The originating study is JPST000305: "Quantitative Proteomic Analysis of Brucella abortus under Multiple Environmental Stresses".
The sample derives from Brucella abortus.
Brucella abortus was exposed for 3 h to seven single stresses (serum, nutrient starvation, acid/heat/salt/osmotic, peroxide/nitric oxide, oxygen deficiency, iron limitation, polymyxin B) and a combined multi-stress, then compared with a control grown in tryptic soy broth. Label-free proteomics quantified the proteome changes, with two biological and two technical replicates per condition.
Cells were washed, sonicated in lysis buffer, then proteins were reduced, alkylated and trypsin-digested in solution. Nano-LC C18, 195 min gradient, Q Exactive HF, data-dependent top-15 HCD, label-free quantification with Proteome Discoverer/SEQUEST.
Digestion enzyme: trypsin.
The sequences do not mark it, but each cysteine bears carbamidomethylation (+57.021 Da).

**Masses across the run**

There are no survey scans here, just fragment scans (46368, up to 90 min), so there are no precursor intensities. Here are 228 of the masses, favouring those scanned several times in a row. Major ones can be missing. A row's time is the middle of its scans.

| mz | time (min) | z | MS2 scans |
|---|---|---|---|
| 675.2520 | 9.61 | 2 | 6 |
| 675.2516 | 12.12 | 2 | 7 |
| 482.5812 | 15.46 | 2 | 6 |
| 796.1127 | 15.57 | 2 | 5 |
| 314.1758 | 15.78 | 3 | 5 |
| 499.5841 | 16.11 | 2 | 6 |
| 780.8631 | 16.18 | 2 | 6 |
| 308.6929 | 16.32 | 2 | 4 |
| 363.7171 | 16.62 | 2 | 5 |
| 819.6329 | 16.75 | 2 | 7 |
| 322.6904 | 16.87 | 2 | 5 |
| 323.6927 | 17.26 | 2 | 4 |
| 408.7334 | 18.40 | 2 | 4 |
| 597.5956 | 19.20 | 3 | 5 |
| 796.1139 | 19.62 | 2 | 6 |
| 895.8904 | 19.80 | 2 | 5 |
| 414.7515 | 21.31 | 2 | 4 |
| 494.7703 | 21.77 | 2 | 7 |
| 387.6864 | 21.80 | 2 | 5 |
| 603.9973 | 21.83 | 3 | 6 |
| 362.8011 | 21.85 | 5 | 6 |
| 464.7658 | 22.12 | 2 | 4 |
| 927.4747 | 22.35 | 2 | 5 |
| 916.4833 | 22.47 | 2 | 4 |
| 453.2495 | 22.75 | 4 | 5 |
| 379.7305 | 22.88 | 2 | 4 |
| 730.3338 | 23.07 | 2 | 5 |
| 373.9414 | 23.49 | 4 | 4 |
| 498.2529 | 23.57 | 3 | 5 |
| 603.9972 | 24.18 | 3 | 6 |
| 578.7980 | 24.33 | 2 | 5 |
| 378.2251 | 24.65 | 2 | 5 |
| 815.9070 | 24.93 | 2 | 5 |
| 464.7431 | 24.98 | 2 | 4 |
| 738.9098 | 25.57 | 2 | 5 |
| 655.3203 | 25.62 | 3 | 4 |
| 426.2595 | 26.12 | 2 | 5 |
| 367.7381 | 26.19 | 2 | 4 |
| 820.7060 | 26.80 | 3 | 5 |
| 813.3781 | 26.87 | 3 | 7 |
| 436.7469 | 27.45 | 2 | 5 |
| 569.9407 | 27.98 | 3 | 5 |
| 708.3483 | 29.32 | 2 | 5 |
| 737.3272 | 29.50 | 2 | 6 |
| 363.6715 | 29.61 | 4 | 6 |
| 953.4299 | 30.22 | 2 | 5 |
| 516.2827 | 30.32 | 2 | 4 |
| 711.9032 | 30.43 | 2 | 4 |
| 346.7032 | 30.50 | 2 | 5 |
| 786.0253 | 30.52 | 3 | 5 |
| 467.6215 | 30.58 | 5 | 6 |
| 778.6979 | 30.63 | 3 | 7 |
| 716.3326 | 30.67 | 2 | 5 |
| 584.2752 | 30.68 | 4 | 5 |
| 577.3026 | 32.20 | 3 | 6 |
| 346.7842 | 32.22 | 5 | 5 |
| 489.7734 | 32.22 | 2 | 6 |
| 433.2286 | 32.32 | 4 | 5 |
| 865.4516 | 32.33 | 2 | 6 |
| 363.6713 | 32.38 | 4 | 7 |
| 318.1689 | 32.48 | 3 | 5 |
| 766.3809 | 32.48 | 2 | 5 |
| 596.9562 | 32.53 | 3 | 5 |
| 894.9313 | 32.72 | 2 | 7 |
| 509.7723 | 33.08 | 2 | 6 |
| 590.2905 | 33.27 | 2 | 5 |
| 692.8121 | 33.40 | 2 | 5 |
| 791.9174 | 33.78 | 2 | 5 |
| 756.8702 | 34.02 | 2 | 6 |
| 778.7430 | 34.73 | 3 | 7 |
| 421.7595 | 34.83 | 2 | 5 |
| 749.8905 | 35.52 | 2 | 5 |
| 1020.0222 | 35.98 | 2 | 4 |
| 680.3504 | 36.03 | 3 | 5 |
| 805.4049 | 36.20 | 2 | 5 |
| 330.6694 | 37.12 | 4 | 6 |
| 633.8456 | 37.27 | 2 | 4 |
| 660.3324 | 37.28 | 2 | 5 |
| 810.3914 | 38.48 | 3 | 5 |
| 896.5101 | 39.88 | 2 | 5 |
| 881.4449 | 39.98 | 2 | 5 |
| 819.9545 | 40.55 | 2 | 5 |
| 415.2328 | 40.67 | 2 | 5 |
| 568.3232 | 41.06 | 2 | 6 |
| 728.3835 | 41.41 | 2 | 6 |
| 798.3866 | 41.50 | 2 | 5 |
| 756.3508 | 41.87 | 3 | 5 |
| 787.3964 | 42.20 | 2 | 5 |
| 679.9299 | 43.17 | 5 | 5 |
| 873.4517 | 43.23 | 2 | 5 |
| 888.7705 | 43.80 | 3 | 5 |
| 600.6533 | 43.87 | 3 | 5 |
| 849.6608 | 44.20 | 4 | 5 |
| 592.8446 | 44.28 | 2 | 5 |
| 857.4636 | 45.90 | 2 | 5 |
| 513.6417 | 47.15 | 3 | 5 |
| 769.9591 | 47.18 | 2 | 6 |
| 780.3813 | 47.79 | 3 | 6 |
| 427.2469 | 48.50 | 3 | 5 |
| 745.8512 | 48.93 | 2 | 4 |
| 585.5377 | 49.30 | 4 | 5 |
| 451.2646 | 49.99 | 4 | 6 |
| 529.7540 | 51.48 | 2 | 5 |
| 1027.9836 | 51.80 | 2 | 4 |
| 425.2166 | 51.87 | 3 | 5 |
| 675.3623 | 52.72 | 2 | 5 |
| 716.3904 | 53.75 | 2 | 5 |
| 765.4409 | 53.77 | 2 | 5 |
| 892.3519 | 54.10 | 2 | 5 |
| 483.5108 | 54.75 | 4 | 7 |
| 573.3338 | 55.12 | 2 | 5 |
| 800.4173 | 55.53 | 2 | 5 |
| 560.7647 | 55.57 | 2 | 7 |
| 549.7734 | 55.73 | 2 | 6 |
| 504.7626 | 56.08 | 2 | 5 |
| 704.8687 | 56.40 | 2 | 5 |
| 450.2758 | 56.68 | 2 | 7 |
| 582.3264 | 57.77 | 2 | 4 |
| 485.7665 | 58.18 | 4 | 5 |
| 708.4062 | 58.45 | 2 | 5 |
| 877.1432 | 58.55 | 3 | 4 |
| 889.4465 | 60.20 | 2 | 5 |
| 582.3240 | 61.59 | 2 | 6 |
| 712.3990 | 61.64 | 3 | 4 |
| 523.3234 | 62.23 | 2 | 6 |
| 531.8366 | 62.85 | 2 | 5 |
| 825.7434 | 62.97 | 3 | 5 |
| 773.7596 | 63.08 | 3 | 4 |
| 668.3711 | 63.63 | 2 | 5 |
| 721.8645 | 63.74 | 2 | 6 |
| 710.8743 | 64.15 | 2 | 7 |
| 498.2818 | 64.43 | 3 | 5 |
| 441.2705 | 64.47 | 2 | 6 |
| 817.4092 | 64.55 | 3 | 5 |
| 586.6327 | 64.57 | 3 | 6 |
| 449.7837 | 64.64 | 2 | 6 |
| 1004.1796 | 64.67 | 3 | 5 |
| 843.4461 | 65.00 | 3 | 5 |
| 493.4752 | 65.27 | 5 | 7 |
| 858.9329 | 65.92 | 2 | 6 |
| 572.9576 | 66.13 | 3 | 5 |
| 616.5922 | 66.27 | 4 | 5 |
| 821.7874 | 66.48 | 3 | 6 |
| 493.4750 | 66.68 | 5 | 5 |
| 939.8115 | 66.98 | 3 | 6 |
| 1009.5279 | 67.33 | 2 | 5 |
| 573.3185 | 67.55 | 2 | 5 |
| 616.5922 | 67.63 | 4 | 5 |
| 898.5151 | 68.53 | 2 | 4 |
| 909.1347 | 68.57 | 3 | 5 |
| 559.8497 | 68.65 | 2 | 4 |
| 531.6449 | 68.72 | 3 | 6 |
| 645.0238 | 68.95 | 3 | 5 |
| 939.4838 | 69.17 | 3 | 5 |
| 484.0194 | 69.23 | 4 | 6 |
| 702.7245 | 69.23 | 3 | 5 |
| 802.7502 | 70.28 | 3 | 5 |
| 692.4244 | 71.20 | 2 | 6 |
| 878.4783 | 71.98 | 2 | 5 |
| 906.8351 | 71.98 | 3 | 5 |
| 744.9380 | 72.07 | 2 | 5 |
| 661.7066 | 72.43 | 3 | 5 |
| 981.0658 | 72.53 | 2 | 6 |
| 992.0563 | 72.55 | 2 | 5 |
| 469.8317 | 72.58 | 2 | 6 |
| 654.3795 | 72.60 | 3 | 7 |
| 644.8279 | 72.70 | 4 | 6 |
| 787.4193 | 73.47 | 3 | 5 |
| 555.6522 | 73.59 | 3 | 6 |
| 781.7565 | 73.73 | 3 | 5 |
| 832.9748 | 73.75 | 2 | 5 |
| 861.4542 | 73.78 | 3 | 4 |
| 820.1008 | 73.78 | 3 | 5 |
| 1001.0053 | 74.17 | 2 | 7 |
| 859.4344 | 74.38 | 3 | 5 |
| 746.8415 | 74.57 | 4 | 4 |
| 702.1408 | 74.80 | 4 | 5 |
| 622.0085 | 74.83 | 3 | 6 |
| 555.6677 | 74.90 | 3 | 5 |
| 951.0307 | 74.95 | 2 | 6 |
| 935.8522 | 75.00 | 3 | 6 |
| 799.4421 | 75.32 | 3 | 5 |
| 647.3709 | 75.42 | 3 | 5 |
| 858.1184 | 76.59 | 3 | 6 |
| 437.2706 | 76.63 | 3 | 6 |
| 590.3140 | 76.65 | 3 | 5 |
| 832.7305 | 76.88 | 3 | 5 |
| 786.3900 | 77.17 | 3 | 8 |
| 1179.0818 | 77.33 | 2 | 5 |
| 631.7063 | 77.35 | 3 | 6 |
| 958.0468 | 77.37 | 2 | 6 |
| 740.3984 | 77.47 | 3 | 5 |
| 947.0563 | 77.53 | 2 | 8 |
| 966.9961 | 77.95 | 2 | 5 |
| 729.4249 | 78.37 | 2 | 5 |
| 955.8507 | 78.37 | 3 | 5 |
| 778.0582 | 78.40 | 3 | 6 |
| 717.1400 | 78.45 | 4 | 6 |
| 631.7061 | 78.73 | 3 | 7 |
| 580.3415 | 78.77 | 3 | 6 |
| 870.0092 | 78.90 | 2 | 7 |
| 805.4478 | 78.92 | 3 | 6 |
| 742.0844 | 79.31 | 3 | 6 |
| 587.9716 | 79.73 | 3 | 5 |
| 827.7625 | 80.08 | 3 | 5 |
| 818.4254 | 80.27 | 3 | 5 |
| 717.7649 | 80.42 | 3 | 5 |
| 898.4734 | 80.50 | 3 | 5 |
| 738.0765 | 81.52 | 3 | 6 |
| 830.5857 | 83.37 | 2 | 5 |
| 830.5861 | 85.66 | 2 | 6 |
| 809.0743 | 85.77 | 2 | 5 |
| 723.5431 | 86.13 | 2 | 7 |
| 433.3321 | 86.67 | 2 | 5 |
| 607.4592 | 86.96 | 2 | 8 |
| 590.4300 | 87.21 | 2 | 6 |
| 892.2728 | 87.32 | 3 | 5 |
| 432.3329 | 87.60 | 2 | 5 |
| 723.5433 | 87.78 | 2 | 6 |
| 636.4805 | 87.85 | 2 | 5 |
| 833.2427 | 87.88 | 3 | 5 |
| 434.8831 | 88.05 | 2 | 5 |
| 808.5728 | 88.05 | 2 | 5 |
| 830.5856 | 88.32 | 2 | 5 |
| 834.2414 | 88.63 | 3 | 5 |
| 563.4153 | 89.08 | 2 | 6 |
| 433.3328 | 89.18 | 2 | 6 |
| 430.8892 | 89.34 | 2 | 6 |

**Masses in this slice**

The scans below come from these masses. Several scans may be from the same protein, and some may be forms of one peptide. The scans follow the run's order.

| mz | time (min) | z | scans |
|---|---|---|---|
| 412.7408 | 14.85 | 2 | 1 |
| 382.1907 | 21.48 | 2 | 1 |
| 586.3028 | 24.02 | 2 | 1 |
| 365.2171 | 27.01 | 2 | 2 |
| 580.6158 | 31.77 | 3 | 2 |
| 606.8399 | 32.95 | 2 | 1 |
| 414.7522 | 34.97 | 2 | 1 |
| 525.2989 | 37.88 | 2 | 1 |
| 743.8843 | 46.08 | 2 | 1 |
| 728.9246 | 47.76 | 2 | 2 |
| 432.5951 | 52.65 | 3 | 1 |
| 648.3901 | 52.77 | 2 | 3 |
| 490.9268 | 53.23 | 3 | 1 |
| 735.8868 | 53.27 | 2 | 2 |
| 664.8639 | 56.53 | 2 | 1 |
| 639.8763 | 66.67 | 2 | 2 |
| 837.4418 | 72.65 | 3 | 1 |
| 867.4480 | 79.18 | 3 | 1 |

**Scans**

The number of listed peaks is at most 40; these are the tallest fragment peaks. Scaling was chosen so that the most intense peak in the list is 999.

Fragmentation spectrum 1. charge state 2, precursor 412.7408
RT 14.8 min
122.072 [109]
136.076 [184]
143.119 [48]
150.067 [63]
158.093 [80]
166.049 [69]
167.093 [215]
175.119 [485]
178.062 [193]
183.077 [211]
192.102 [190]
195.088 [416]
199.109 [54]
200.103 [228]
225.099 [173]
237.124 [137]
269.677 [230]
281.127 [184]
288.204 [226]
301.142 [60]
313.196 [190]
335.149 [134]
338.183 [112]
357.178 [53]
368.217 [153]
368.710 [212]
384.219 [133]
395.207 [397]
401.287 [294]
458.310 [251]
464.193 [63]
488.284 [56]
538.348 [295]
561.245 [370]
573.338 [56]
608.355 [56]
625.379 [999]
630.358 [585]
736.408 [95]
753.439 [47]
Proposed sequence: AQSHILR
Estimated probability: 99%
From: Riboflavin biosynthesis protein RibD (ribD, Q57DY3)
Fragment annotation: 158.093 y1-NH3 | 175.119 y1 | 183.077 b2-NH3 | 200.103 b2 | 225.099 internal-SH | 269.677 y4 2+ | 288.204 y2 | 313.196 y5 2+ | 338.183 internal-SHI | 368.217 y6-H2O 2+ | 368.710 y6-NH3 2+ | 401.287 y3 | 538.348 y4 | 608.355 y5-NH3 | 625.379 y5 | 736.408 y6-NH3 | 753.439 y6

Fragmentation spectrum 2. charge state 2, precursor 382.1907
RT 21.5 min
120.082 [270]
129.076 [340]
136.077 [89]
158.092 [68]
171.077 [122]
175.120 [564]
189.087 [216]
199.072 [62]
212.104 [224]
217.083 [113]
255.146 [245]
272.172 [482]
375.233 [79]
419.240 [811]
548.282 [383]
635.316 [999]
Proposed sequence: GASEFPR
Estimated probability: 99%
From: Riboflavin biosynthesis protein RibD (ribD, Q57DY3)
Fragment annotation: 120.082 immonium F | 158.092 y1-NH3 | 175.120 y1 | 189.087 internal-SE-CO | 199.072 internal-SE-H2O | 217.083 internal-SE | 255.146 y2-NH3 | 272.172 y2 | 419.240 y3 | 548.282 y4 | 635.316 y5

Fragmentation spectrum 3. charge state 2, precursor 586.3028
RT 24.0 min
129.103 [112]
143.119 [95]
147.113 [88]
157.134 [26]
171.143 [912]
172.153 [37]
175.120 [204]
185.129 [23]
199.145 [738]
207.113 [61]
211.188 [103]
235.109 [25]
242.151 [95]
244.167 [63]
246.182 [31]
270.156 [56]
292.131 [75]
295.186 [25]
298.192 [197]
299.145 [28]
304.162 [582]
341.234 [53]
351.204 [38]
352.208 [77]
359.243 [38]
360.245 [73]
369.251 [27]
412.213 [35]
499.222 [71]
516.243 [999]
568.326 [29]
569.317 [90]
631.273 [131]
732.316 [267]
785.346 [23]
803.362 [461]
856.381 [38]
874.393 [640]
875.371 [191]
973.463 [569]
Proposed sequence: VVVAATDPDER
Estimated probability: 99%
From: Riboflavin biosynthesis protein RibD (ribD, Q57DY3)
Fragment annotation: 175.120 y1 | 199.145 b2 | 242.151 internal-VAA | 304.162 y2 | 369.251 b4 | 499.222 y4-NH3 | 516.243 y4 | 631.273 y5 | 732.316 y6 | 785.346 y7-H2O | 803.362 y7 | 856.381 y8-H2O | 874.393 y8 | 973.463 y9

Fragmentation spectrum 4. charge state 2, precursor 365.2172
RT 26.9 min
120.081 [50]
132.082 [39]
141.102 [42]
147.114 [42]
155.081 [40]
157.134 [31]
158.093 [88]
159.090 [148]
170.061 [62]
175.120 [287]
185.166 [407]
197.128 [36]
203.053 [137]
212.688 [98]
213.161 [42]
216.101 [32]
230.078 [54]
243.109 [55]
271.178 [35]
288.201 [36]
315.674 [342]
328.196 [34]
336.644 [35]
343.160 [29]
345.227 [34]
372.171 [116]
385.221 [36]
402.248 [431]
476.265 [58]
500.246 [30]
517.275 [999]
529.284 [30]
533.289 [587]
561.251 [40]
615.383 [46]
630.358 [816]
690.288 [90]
Proposed sequence: VLDGGLR
Estimated probability: 99%
From: Riboflavin biosynthesis protein RibD (ribD, Q57DY3)
Fragment annotation: 158.093 y1-NH3 | 175.120 y1 | 185.166 a2 | 213.161 b2 | 230.078 internal-DGG | 271.178 y2-NH3 | 288.201 y2 | 328.196 y3-NH3 | 343.160 internal-LDGG | 345.227 y3 | 385.221 y4-NH3 | 402.248 y4 | 500.246 y5-NH3 | 517.275 y5 | 630.358 y6

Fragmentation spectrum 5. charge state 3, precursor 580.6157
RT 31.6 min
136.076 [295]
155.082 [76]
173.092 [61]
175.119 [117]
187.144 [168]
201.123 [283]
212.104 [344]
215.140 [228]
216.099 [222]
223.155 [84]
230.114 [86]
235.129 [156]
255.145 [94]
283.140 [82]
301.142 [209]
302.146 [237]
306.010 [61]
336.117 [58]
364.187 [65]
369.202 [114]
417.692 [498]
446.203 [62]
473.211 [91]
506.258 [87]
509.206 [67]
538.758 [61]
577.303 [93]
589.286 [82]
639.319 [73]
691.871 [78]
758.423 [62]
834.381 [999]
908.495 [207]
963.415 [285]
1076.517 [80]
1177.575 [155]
Proposed sequence: GATAYVTLEPCAHHGR
Estimated probability: 99%
From: Riboflavin biosynthesis protein RibD (ribD, Q57DY3)
Fragment annotation: 136.076 immonium Y | 155.082 internal-AT-H2O | 173.092 internal-AT | 175.119 y1 | 187.144 internal-TL-CO | 201.123 internal-VT | 212.104 b3-H2O | 215.140 internal-TL | 230.114 b3 | 283.140 b4-H2O | 364.187 internal-YVT | 369.202 y3 | 417.692 y7 2+ | 446.203 b5-H2O | 473.211 y8-H2O 2+ | 506.258 y4 | 538.758 y9 2+ | 577.303 y5 | 589.286 y10 2+ | 834.381 y7 | 963.415 y8 | 1076.517 y9 | 1177.575 y10

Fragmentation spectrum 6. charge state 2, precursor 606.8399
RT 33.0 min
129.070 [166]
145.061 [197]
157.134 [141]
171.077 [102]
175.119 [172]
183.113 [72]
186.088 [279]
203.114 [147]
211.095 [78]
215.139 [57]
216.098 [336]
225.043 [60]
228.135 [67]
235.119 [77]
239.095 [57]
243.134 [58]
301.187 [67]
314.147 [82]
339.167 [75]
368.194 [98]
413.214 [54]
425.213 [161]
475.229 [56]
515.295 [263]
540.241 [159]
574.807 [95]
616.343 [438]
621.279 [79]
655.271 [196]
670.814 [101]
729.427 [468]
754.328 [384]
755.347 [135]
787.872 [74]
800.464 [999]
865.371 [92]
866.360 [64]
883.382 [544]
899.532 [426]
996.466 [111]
Proposed sequence: GAGQVAITGPVSR
Estimated probability: 99%
From: Riboflavin biosynthesis protein RibD (ribD, Q57DY3)
Fragment annotation: 175.119 y1 | 186.088 b3 | 215.139 internal-IT | 228.135 internal-QV | 314.147 b4 | 413.214 b5 | 515.295 y5 | 616.343 y6 | 729.427 y7 | 800.464 y8 | 899.532 y9
Probably mixed in: SGAIEVDDYSR (2+), giving 145.061 b2 | 216.098 b3 | 425.213 y3 | 540.241 y4 | 655.271 y5 | 883.382 y7 | 996.466 y8

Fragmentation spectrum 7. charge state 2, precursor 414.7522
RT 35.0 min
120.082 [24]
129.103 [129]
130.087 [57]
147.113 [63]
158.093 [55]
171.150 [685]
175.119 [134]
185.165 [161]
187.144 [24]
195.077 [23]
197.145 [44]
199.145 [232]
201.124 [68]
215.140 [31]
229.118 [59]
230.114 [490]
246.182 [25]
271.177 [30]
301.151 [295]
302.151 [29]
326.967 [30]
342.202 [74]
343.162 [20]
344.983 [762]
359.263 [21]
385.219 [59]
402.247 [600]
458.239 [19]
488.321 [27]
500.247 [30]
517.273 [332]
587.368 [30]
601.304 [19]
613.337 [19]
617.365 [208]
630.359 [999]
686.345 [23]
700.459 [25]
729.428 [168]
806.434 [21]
Compared with scan 4, this peptide measures about 99.07 Da heavier. Shared peaks include that scan's y1, y4, y5 and y6.
Proposed sequence: VVLDGGLR
Estimated probability: 99%
From: Riboflavin biosynthesis protein RibD (ribD, Q57DY3)
Fragment annotation: 158.093 y1-NH3 | 171.150 a2 | 175.119 y1 | 199.145 b2 | 201.124 internal-LD-CO | 229.118 internal-LD | 271.177 y2-NH3 | 343.162 internal-LDGG | 385.219 y4-NH3 | 402.247 y4 | 500.247 y5-NH3 | 517.273 y5 | 613.337 y6-NH3 | 630.359 y6 | 729.428 y7

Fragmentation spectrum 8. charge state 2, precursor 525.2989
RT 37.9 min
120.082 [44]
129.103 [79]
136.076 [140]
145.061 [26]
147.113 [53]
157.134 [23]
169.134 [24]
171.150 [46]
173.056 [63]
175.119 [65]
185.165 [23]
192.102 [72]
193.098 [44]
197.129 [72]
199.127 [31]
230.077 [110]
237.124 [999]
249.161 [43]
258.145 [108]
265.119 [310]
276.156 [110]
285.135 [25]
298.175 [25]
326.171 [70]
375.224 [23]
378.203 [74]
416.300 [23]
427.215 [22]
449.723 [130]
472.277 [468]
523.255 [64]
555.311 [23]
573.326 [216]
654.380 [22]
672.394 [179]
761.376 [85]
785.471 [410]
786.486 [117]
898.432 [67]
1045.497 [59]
Proposed sequence: TYLVTPVEK
Estimated probability: 99%
From: DUF1285 domain-containing protein (BruAb1_1544, Q57BW3)
Fragment annotation: 129.103 y1-H2O | 136.076 immonium Y | 147.113 y1 | 169.134 internal-PV-CO | 197.129 internal-PV | 237.124 a2 | 258.145 y2-H2O | 265.119 b2 | 276.156 y2 | 298.175 internal-VTP | 326.171 internal-PVE | 375.224 y3 | 378.203 b3 | 472.277 y4 | 555.311 y5-H2O | 573.326 y5 | 654.380 y6-H2O | 672.394 y6 | 785.471 y7

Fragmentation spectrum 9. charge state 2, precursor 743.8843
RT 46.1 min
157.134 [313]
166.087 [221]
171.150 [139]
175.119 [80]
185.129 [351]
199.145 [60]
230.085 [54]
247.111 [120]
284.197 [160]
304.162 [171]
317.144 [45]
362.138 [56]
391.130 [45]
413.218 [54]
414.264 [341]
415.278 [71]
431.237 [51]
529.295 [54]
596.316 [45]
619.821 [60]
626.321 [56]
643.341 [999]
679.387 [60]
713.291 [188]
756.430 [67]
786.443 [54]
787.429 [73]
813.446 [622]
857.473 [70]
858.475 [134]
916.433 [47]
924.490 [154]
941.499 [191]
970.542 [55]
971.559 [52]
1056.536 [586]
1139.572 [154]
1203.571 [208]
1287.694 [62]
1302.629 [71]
Proposed sequence: AIVM[Oxidation]DQGLPLEER
Estimated probability: 99%
From: Small ribosomal subunit protein uS14 (rpsN, Q57CS1)
Fragment annotation: 157.134 a2 | 175.119 y1 | 185.129 b2 | 247.111 internal-VM[Oxidation] | 284.197 b3 | 304.162 y2 | 362.138 internal-VM[Oxidation]D | 391.130 internal-M[Oxidation]DQ | 413.218 b4-H2O | 431.237 b4 | 626.321 y5-NH3 | 643.341 y5 | 756.430 y6 | 813.446 y7 | 924.490 y8-NH3 | 941.499 y8 | 1056.536 y9 | 1139.572 y10-CH4SO | 1203.571 y10 | 1302.629 y11

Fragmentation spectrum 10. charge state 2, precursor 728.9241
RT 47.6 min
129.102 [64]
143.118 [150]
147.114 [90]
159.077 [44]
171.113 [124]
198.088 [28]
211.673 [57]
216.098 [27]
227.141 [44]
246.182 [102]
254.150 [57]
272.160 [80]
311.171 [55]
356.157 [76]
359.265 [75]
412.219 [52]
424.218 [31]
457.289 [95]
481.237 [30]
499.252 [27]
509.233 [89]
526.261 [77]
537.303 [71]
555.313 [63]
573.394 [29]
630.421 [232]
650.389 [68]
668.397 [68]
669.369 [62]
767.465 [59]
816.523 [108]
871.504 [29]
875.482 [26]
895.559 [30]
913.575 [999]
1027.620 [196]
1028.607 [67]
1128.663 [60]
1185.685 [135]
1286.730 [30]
Proposed sequence: GLTGTNPSVGTIIVK
Estimated probability: 99%
From: Riboflavin biosynthesis protein RibD (ribD, Q57DY3)
Fragment annotation: 129.102 y1-H2O | 143.118 a2 | 147.114 y1 | 159.077 internal-TG | 171.113 b2 | 198.088 internal-TN-H2O | 216.098 internal-TN | 246.182 y2 | 254.150 b3-H2O | 272.160 b3 | 311.171 b4-H2O | 359.265 y3 | 412.219 b5-H2O | 457.289 y9 2+ | 526.261 b6-H2O | 555.313 internal-PSVGTI | 573.394 y5 | 630.421 y6 | 816.523 y8 | 895.559 y9-H2O | 913.575 y9 | 1027.620 y10 | 1128.663 y11 | 1185.685 y12 | 1286.730 y13

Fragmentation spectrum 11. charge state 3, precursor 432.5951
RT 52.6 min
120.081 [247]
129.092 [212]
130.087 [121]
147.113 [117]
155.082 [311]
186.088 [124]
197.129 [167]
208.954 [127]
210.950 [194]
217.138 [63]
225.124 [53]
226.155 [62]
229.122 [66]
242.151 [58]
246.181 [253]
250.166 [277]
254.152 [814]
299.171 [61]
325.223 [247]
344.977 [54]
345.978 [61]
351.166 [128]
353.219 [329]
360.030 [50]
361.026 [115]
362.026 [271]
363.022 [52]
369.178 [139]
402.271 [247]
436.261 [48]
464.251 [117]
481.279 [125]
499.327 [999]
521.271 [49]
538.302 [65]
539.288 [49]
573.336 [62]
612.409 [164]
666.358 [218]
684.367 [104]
Proposed sequence: QLGSLGQIPGVVK
Estimated probability: 99%
From: Small ribosomal subunit protein uS14 (rpsN, Q57CS1)
Fragment annotation: 130.087 y1-NH3 | 147.113 y1 | 155.082 internal-PG | 186.088 internal-GQ | 225.124 b2-NH3 | 242.151 b2 | 246.181 y2 | 250.166 y5 2+ | 254.152 internal-PGV | 299.171 b3 | 353.219 internal-PGVV | 369.178 b4-NH3 | 402.271 y4 | 481.279 b5-H2O | 499.327 y5 | 538.302 b6-H2O | 539.288 b6-NH3 | 612.409 y6 | 666.358 b7-H2O | 684.367 b7

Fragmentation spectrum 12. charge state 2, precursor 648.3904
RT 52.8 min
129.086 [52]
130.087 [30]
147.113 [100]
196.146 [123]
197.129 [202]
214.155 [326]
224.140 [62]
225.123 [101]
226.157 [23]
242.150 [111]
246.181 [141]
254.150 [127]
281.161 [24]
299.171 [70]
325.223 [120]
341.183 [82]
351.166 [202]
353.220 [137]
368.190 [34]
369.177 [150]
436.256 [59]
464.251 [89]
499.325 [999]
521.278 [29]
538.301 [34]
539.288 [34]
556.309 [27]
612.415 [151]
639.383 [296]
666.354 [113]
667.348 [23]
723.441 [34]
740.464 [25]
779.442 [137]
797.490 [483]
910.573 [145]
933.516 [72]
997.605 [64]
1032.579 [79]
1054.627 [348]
Same neutral mass as scan 11, at another charge and at about the same time. Shared peaks include that scan's b2, b3, y1, y2 and y5.
Proposed sequence: QLGSLGQIPGVVK
Estimated probability: 99%
From: Small ribosomal subunit protein uS14 (rpsN, Q57CS1)
Fragment annotation: 130.087 y1-NH3 | 147.113 y1 | 214.155 a2 | 224.140 b2-H2O | 225.123 b2-NH3 | 242.150 b2 | 246.181 y2 | 254.150 internal-PGV | 281.161 b3-H2O | 299.171 b3 | 353.220 internal-PGVV | 368.190 b4-H2O | 369.177 b4-NH3 | 499.325 y5 | 538.301 b6-H2O | 539.288 b6-NH3 | 556.309 b6 | 639.383 parent-H2O 2+ | 666.354 b7-H2O | 667.348 b7-NH3 | 723.441 y7-NH3 | 740.464 y7 | 779.442 b8-H2O | 797.490 y8 | 910.573 y9 | 933.516 b10-H2O | 997.605 y10 | 1032.579 b11-H2O | 1054.627 y11

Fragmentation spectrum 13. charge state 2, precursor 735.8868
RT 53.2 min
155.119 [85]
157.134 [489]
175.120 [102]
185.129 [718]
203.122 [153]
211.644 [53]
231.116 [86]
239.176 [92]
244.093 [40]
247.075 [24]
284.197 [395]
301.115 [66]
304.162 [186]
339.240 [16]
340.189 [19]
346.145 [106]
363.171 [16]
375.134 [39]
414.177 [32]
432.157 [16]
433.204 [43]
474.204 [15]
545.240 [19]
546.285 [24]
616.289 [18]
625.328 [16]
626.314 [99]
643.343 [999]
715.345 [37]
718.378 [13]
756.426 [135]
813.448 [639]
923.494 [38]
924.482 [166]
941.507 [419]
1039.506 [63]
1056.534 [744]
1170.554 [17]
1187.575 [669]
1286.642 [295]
Compared with scan 9, the neutral mass is about 16.00 Da lighter. Recurring here: scan 9's b3, y1, y2, y5, y6, y7, y8 and y9. Moved by the same mass: scan 9's y10 to 1187.575, y11 to 1286.642.
Proposed sequence: AIVMDQGLPLEER
Estimated probability: 99%
From: Small ribosomal subunit protein uS14 (rpsN, Q57CS1)
Fragment annotation: 157.134 a2 | 175.120 y1 | 185.129 b2 | 203.122 internal-VM-CO | 231.116 internal-VM | 244.093 internal-DQ | 247.075 internal-MD | 284.197 b3 | 301.115 internal-DQG | 304.162 y2 | 340.189 internal-PLE | 346.145 internal-VMD | 375.134 internal-MDQ | 432.157 internal-MDQG | 433.204 y3 | 474.204 internal-VMDQ | 546.285 y4 | 625.328 y5-H2O | 626.314 y5-NH3 | 643.343 y5 | 715.345 b7 | 756.426 y6 | 813.448 y7 | 923.494 y8-H2O | 924.482 y8-NH3 | 941.507 y8 | 1039.506 y9-NH3 | 1056.534 y9 | 1170.554 y10-NH3 | 1187.575 y10 | 1286.642 y11

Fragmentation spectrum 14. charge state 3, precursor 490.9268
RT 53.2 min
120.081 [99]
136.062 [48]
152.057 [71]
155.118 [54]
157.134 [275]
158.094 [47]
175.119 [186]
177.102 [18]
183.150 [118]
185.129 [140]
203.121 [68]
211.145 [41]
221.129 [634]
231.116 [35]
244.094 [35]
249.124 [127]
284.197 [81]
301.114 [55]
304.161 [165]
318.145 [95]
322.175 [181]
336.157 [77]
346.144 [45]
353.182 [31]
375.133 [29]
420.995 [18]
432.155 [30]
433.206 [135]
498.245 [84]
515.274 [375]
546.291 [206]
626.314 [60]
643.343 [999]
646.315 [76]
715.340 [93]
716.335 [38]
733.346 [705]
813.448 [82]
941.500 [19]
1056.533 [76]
Same neutral mass as scan 13, at another charge and at about the same time. Recurring here: that scan's y1, y2, y3, y4, y5, y7, y8 and y9.
Proposed sequence: AIVMDQGLPLEER
Estimated probability: 99%
From: Small ribosomal subunit protein uS14 (rpsN, Q57CS1)
Fragment annotation: 157.134 a2 | 158.094 y1-NH3 | 175.119 y1 | 183.150 internal-LP-CO | 185.129 b2 | 203.121 internal-VM-CO | 211.145 internal-LP | 231.116 internal-VM | 244.094 internal-DQ | 284.197 b3 | 301.114 internal-DQG | 304.161 y2 | 322.175 y5 2+ | 346.144 internal-VMD | 375.133 internal-MDQ | 432.155 internal-MDQG | 433.206 y3 | 546.291 y4 | 626.314 y5-NH3 | 643.343 y5 | 715.340 b7 | 813.448 y7 | 941.500 y8 | 1056.533 y9
Probably mixed in: TFSMPGWR (2+), giving 249.124 b2 | 336.157 b3 | 515.274 y4 | 646.315 y5 | 733.346 y6

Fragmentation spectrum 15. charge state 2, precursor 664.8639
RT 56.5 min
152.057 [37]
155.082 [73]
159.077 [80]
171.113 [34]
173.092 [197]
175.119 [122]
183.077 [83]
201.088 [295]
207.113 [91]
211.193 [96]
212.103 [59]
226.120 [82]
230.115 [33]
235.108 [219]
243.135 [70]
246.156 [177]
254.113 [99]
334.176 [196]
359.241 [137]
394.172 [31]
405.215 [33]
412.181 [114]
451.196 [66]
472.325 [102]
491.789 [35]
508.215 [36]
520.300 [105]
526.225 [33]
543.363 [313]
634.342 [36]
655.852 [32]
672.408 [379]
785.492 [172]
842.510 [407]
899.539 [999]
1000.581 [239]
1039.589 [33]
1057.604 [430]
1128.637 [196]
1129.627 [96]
Proposed sequence: EAAGTGGLEALIAR
Estimated probability: 99%
From: DUF1285 domain-containing protein (BruAb1_1544, Q57BW3)
Fragment annotation: 159.077 internal-GT | 171.113 internal-GL | 173.092 a2 | 175.119 y1 | 183.077 b2-H2O | 201.088 b2 | 212.103 internal-AGT-H2O | 230.115 internal-AGT | 243.135 internal-LE | 246.156 y2 | 254.113 b3-H2O | 359.241 y3 | 412.181 b5-H2O | 472.325 y4 | 491.789 y10-H2O 2+ | 520.300 y11-H2O 2+ | 526.225 b7-H2O | 543.363 y5 | 655.852 parent-H2O 2+ | 672.408 y6 | 785.492 y7 | 842.510 y8 | 899.539 y9 | 1000.581 y10 | 1039.589 y11-H2O | 1057.604 y11 | 1128.637 y12

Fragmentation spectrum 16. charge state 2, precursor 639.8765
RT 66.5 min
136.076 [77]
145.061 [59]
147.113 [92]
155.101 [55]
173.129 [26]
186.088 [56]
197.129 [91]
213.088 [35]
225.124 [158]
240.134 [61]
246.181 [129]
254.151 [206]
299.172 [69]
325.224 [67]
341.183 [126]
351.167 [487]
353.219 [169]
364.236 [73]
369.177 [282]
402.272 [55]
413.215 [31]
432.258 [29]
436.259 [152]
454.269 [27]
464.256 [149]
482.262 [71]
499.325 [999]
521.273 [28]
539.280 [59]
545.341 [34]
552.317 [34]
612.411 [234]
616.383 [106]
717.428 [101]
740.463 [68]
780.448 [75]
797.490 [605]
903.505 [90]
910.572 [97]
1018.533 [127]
Compared with scan 11, this peptide measures about 17.03 Da lighter. The peaks in common include that scan's y1, y2, y4, y5 and y6. Moved by the same mass: scan 11's b2 to 225.124.
Proposed sequence: [Gln->pyro-Glu]-QLGSLGQIPGVVK
Estimated probability: 99%
From: Small ribosomal subunit protein uS14 (rpsN, Q57CS1)
Fragment annotation: 145.061 internal-GS | 147.113 y1 | 186.088 internal-GQ | 197.129 a2 | 225.124 b2 | 246.181 y2 | 254.151 a3 | 299.172 internal-LGQ | 341.183 a4 | 351.167 b4-H2O | 353.219 internal-PGVV | 369.177 b4 | 402.272 y4 | 454.269 a5 | 464.256 b5-H2O | 482.262 b5 | 499.325 y5 | 521.273 b6-H2O | 539.280 b6 | 612.411 y6 | 740.463 y7 | 797.490 y8 | 910.572 y9

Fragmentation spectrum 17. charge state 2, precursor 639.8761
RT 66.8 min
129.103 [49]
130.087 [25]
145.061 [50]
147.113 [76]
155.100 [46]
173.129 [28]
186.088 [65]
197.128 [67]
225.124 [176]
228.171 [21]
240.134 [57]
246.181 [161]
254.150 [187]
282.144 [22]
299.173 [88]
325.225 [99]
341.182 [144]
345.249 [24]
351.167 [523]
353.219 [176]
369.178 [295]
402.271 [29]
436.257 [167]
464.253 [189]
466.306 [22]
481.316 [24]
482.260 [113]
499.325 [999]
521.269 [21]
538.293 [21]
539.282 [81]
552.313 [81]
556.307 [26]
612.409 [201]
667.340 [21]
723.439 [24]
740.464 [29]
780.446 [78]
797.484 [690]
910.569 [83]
The same precursor as scan 16 and at about the same time. Shared peaks include that scan's y1, y2, y4, y5, y6, y7, y8 and y9.
Proposed sequence: [Gln->pyro-Glu]-QLGSLGQIPGVVK
Estimated probability: 99%
From: Small ribosomal subunit protein uS14 (rpsN, Q57CS1)
Fragment annotation: 129.103 y1-H2O | 130.087 y1-NH3 | 145.061 internal-GS | 147.113 y1 | 186.088 internal-GQ | 197.128 a2 | 225.124 b2 | 228.171 y2-H2O | 246.181 y2 | 254.150 a3 | 282.144 b3 | 299.173 internal-LGQ | 341.182 a4 | 345.249 y3 | 351.167 b4-H2O | 353.219 internal-PGVV | 369.178 b4 | 402.271 y4 | 464.253 b5-H2O | 482.260 b5 | 499.325 y5 | 521.269 b6-H2O | 539.282 b6 | 612.409 y6 | 667.340 b7 | 723.439 y7-NH3 | 740.464 y7 | 797.484 y8 | 910.569 y9

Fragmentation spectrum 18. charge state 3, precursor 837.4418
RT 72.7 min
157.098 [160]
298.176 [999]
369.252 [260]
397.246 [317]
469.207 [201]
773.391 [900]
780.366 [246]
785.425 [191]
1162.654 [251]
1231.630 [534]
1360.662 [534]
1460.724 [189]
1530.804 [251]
Proposed sequence: SPLVIGAADGVAVEGLETHIASEFK
Estimated probability: 60%
Other candidates: none of these 40%
From: Riboflavin biosynthesis protein RibD (ribD, Q57DY3), if the peptide is right
Fragment annotation: 157.098 a2 | 298.176 b3 | 369.252 a4 | 397.246 b4 | 1231.630 y11 | 1360.662 y12 | 1530.804 y14

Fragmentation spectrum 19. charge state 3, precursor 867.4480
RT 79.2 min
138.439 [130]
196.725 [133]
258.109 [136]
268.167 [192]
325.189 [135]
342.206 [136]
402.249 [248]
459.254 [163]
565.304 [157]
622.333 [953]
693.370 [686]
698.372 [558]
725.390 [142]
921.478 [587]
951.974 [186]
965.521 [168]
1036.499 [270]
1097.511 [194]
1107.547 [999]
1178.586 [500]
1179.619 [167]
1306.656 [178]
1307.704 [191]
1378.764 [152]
Proposed sequence: EAGIEVVPGILSEQAADDLAGYLNR
Estimated probability: 99%
From: Riboflavin biosynthesis protein RibD (ribD, Q57DY3)
Fragment annotation: 258.109 b3 | 268.167 internal-PGI | 402.249 y3 | 565.304 y4 | 622.333 y5 | 693.370 y6 | 698.372 b7 | 921.478 y8 | 951.974 y18 2+ | 965.521 b10 | 1036.499 y9 | 1107.547 y10 | 1178.586 y11 | 1306.656 y12

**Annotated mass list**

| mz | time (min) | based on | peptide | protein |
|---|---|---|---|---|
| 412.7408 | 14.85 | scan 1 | AQSHILR | ribD |
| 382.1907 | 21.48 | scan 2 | GASEFPR | ribD |
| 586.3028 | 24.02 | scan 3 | VVVAATDPDER | ribD |
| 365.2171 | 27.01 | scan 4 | VLDGGLR | ribD |
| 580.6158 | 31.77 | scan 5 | GATAYVTLEPCAHHGR | ribD |
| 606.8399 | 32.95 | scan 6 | GAGQVAITGPVSR | ribD |
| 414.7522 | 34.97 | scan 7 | VVLDGGLR | ribD |
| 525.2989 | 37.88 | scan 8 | TYLVTPVEK | DUF1285 domain-containing protein (Q57BW3) |
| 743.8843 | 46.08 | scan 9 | AIVM[Oxidation]DQGLPLEER | rpsN |
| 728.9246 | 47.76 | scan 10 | GLTGTNPSVGTIIVK | ribD |
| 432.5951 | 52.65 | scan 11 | QLGSLGQIPGVVK | rpsN |
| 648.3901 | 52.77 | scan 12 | QLGSLGQIPGVVK | rpsN |
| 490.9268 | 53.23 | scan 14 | AIVMDQGLPLEER | rpsN |
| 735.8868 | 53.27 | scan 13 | AIVMDQGLPLEER | rpsN |
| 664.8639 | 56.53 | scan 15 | EAAGTGGLEALIAR | DUF1285 domain-containing protein (Q57BW3) |
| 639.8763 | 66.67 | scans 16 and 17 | [Gln->pyro-Glu]-QLGSLGQIPGVVK | rpsN |
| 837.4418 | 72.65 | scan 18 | SPLVIGAADGVAVEGLETHIASEFK (uncertain) | ribD, if the peptide is right |
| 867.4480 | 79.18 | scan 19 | EAGIEVVPGILSEQAADDLAGYLNR | ribD |

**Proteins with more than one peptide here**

- Scans 1, 2, 3, 4, 5, 6, 7, 10 and 19: 9 peptides of Riboflavin biosynthesis protein RibD (ribD, Q57DY3). These scans cover residues 2-8, 31-45, 77-92, 108-118, 129-153, 177-196 and 231-238 of its 373 residues. Scan 18 may belong here too.
- Scans 8 and 15: 2 peptides of DUF1285 domain-containing protein (BruAb1_1544, Q57BW3). These scans cover residues 18-31 and 99-107 of its 221 residues.
- Scans 9, 11, 12, 13, 14, 16 and 17: 2 peptides of Small ribosomal subunit protein uS14 (rpsN, Q57CS1). These scans cover residues 29-41 and 86-98 of its 101 residues.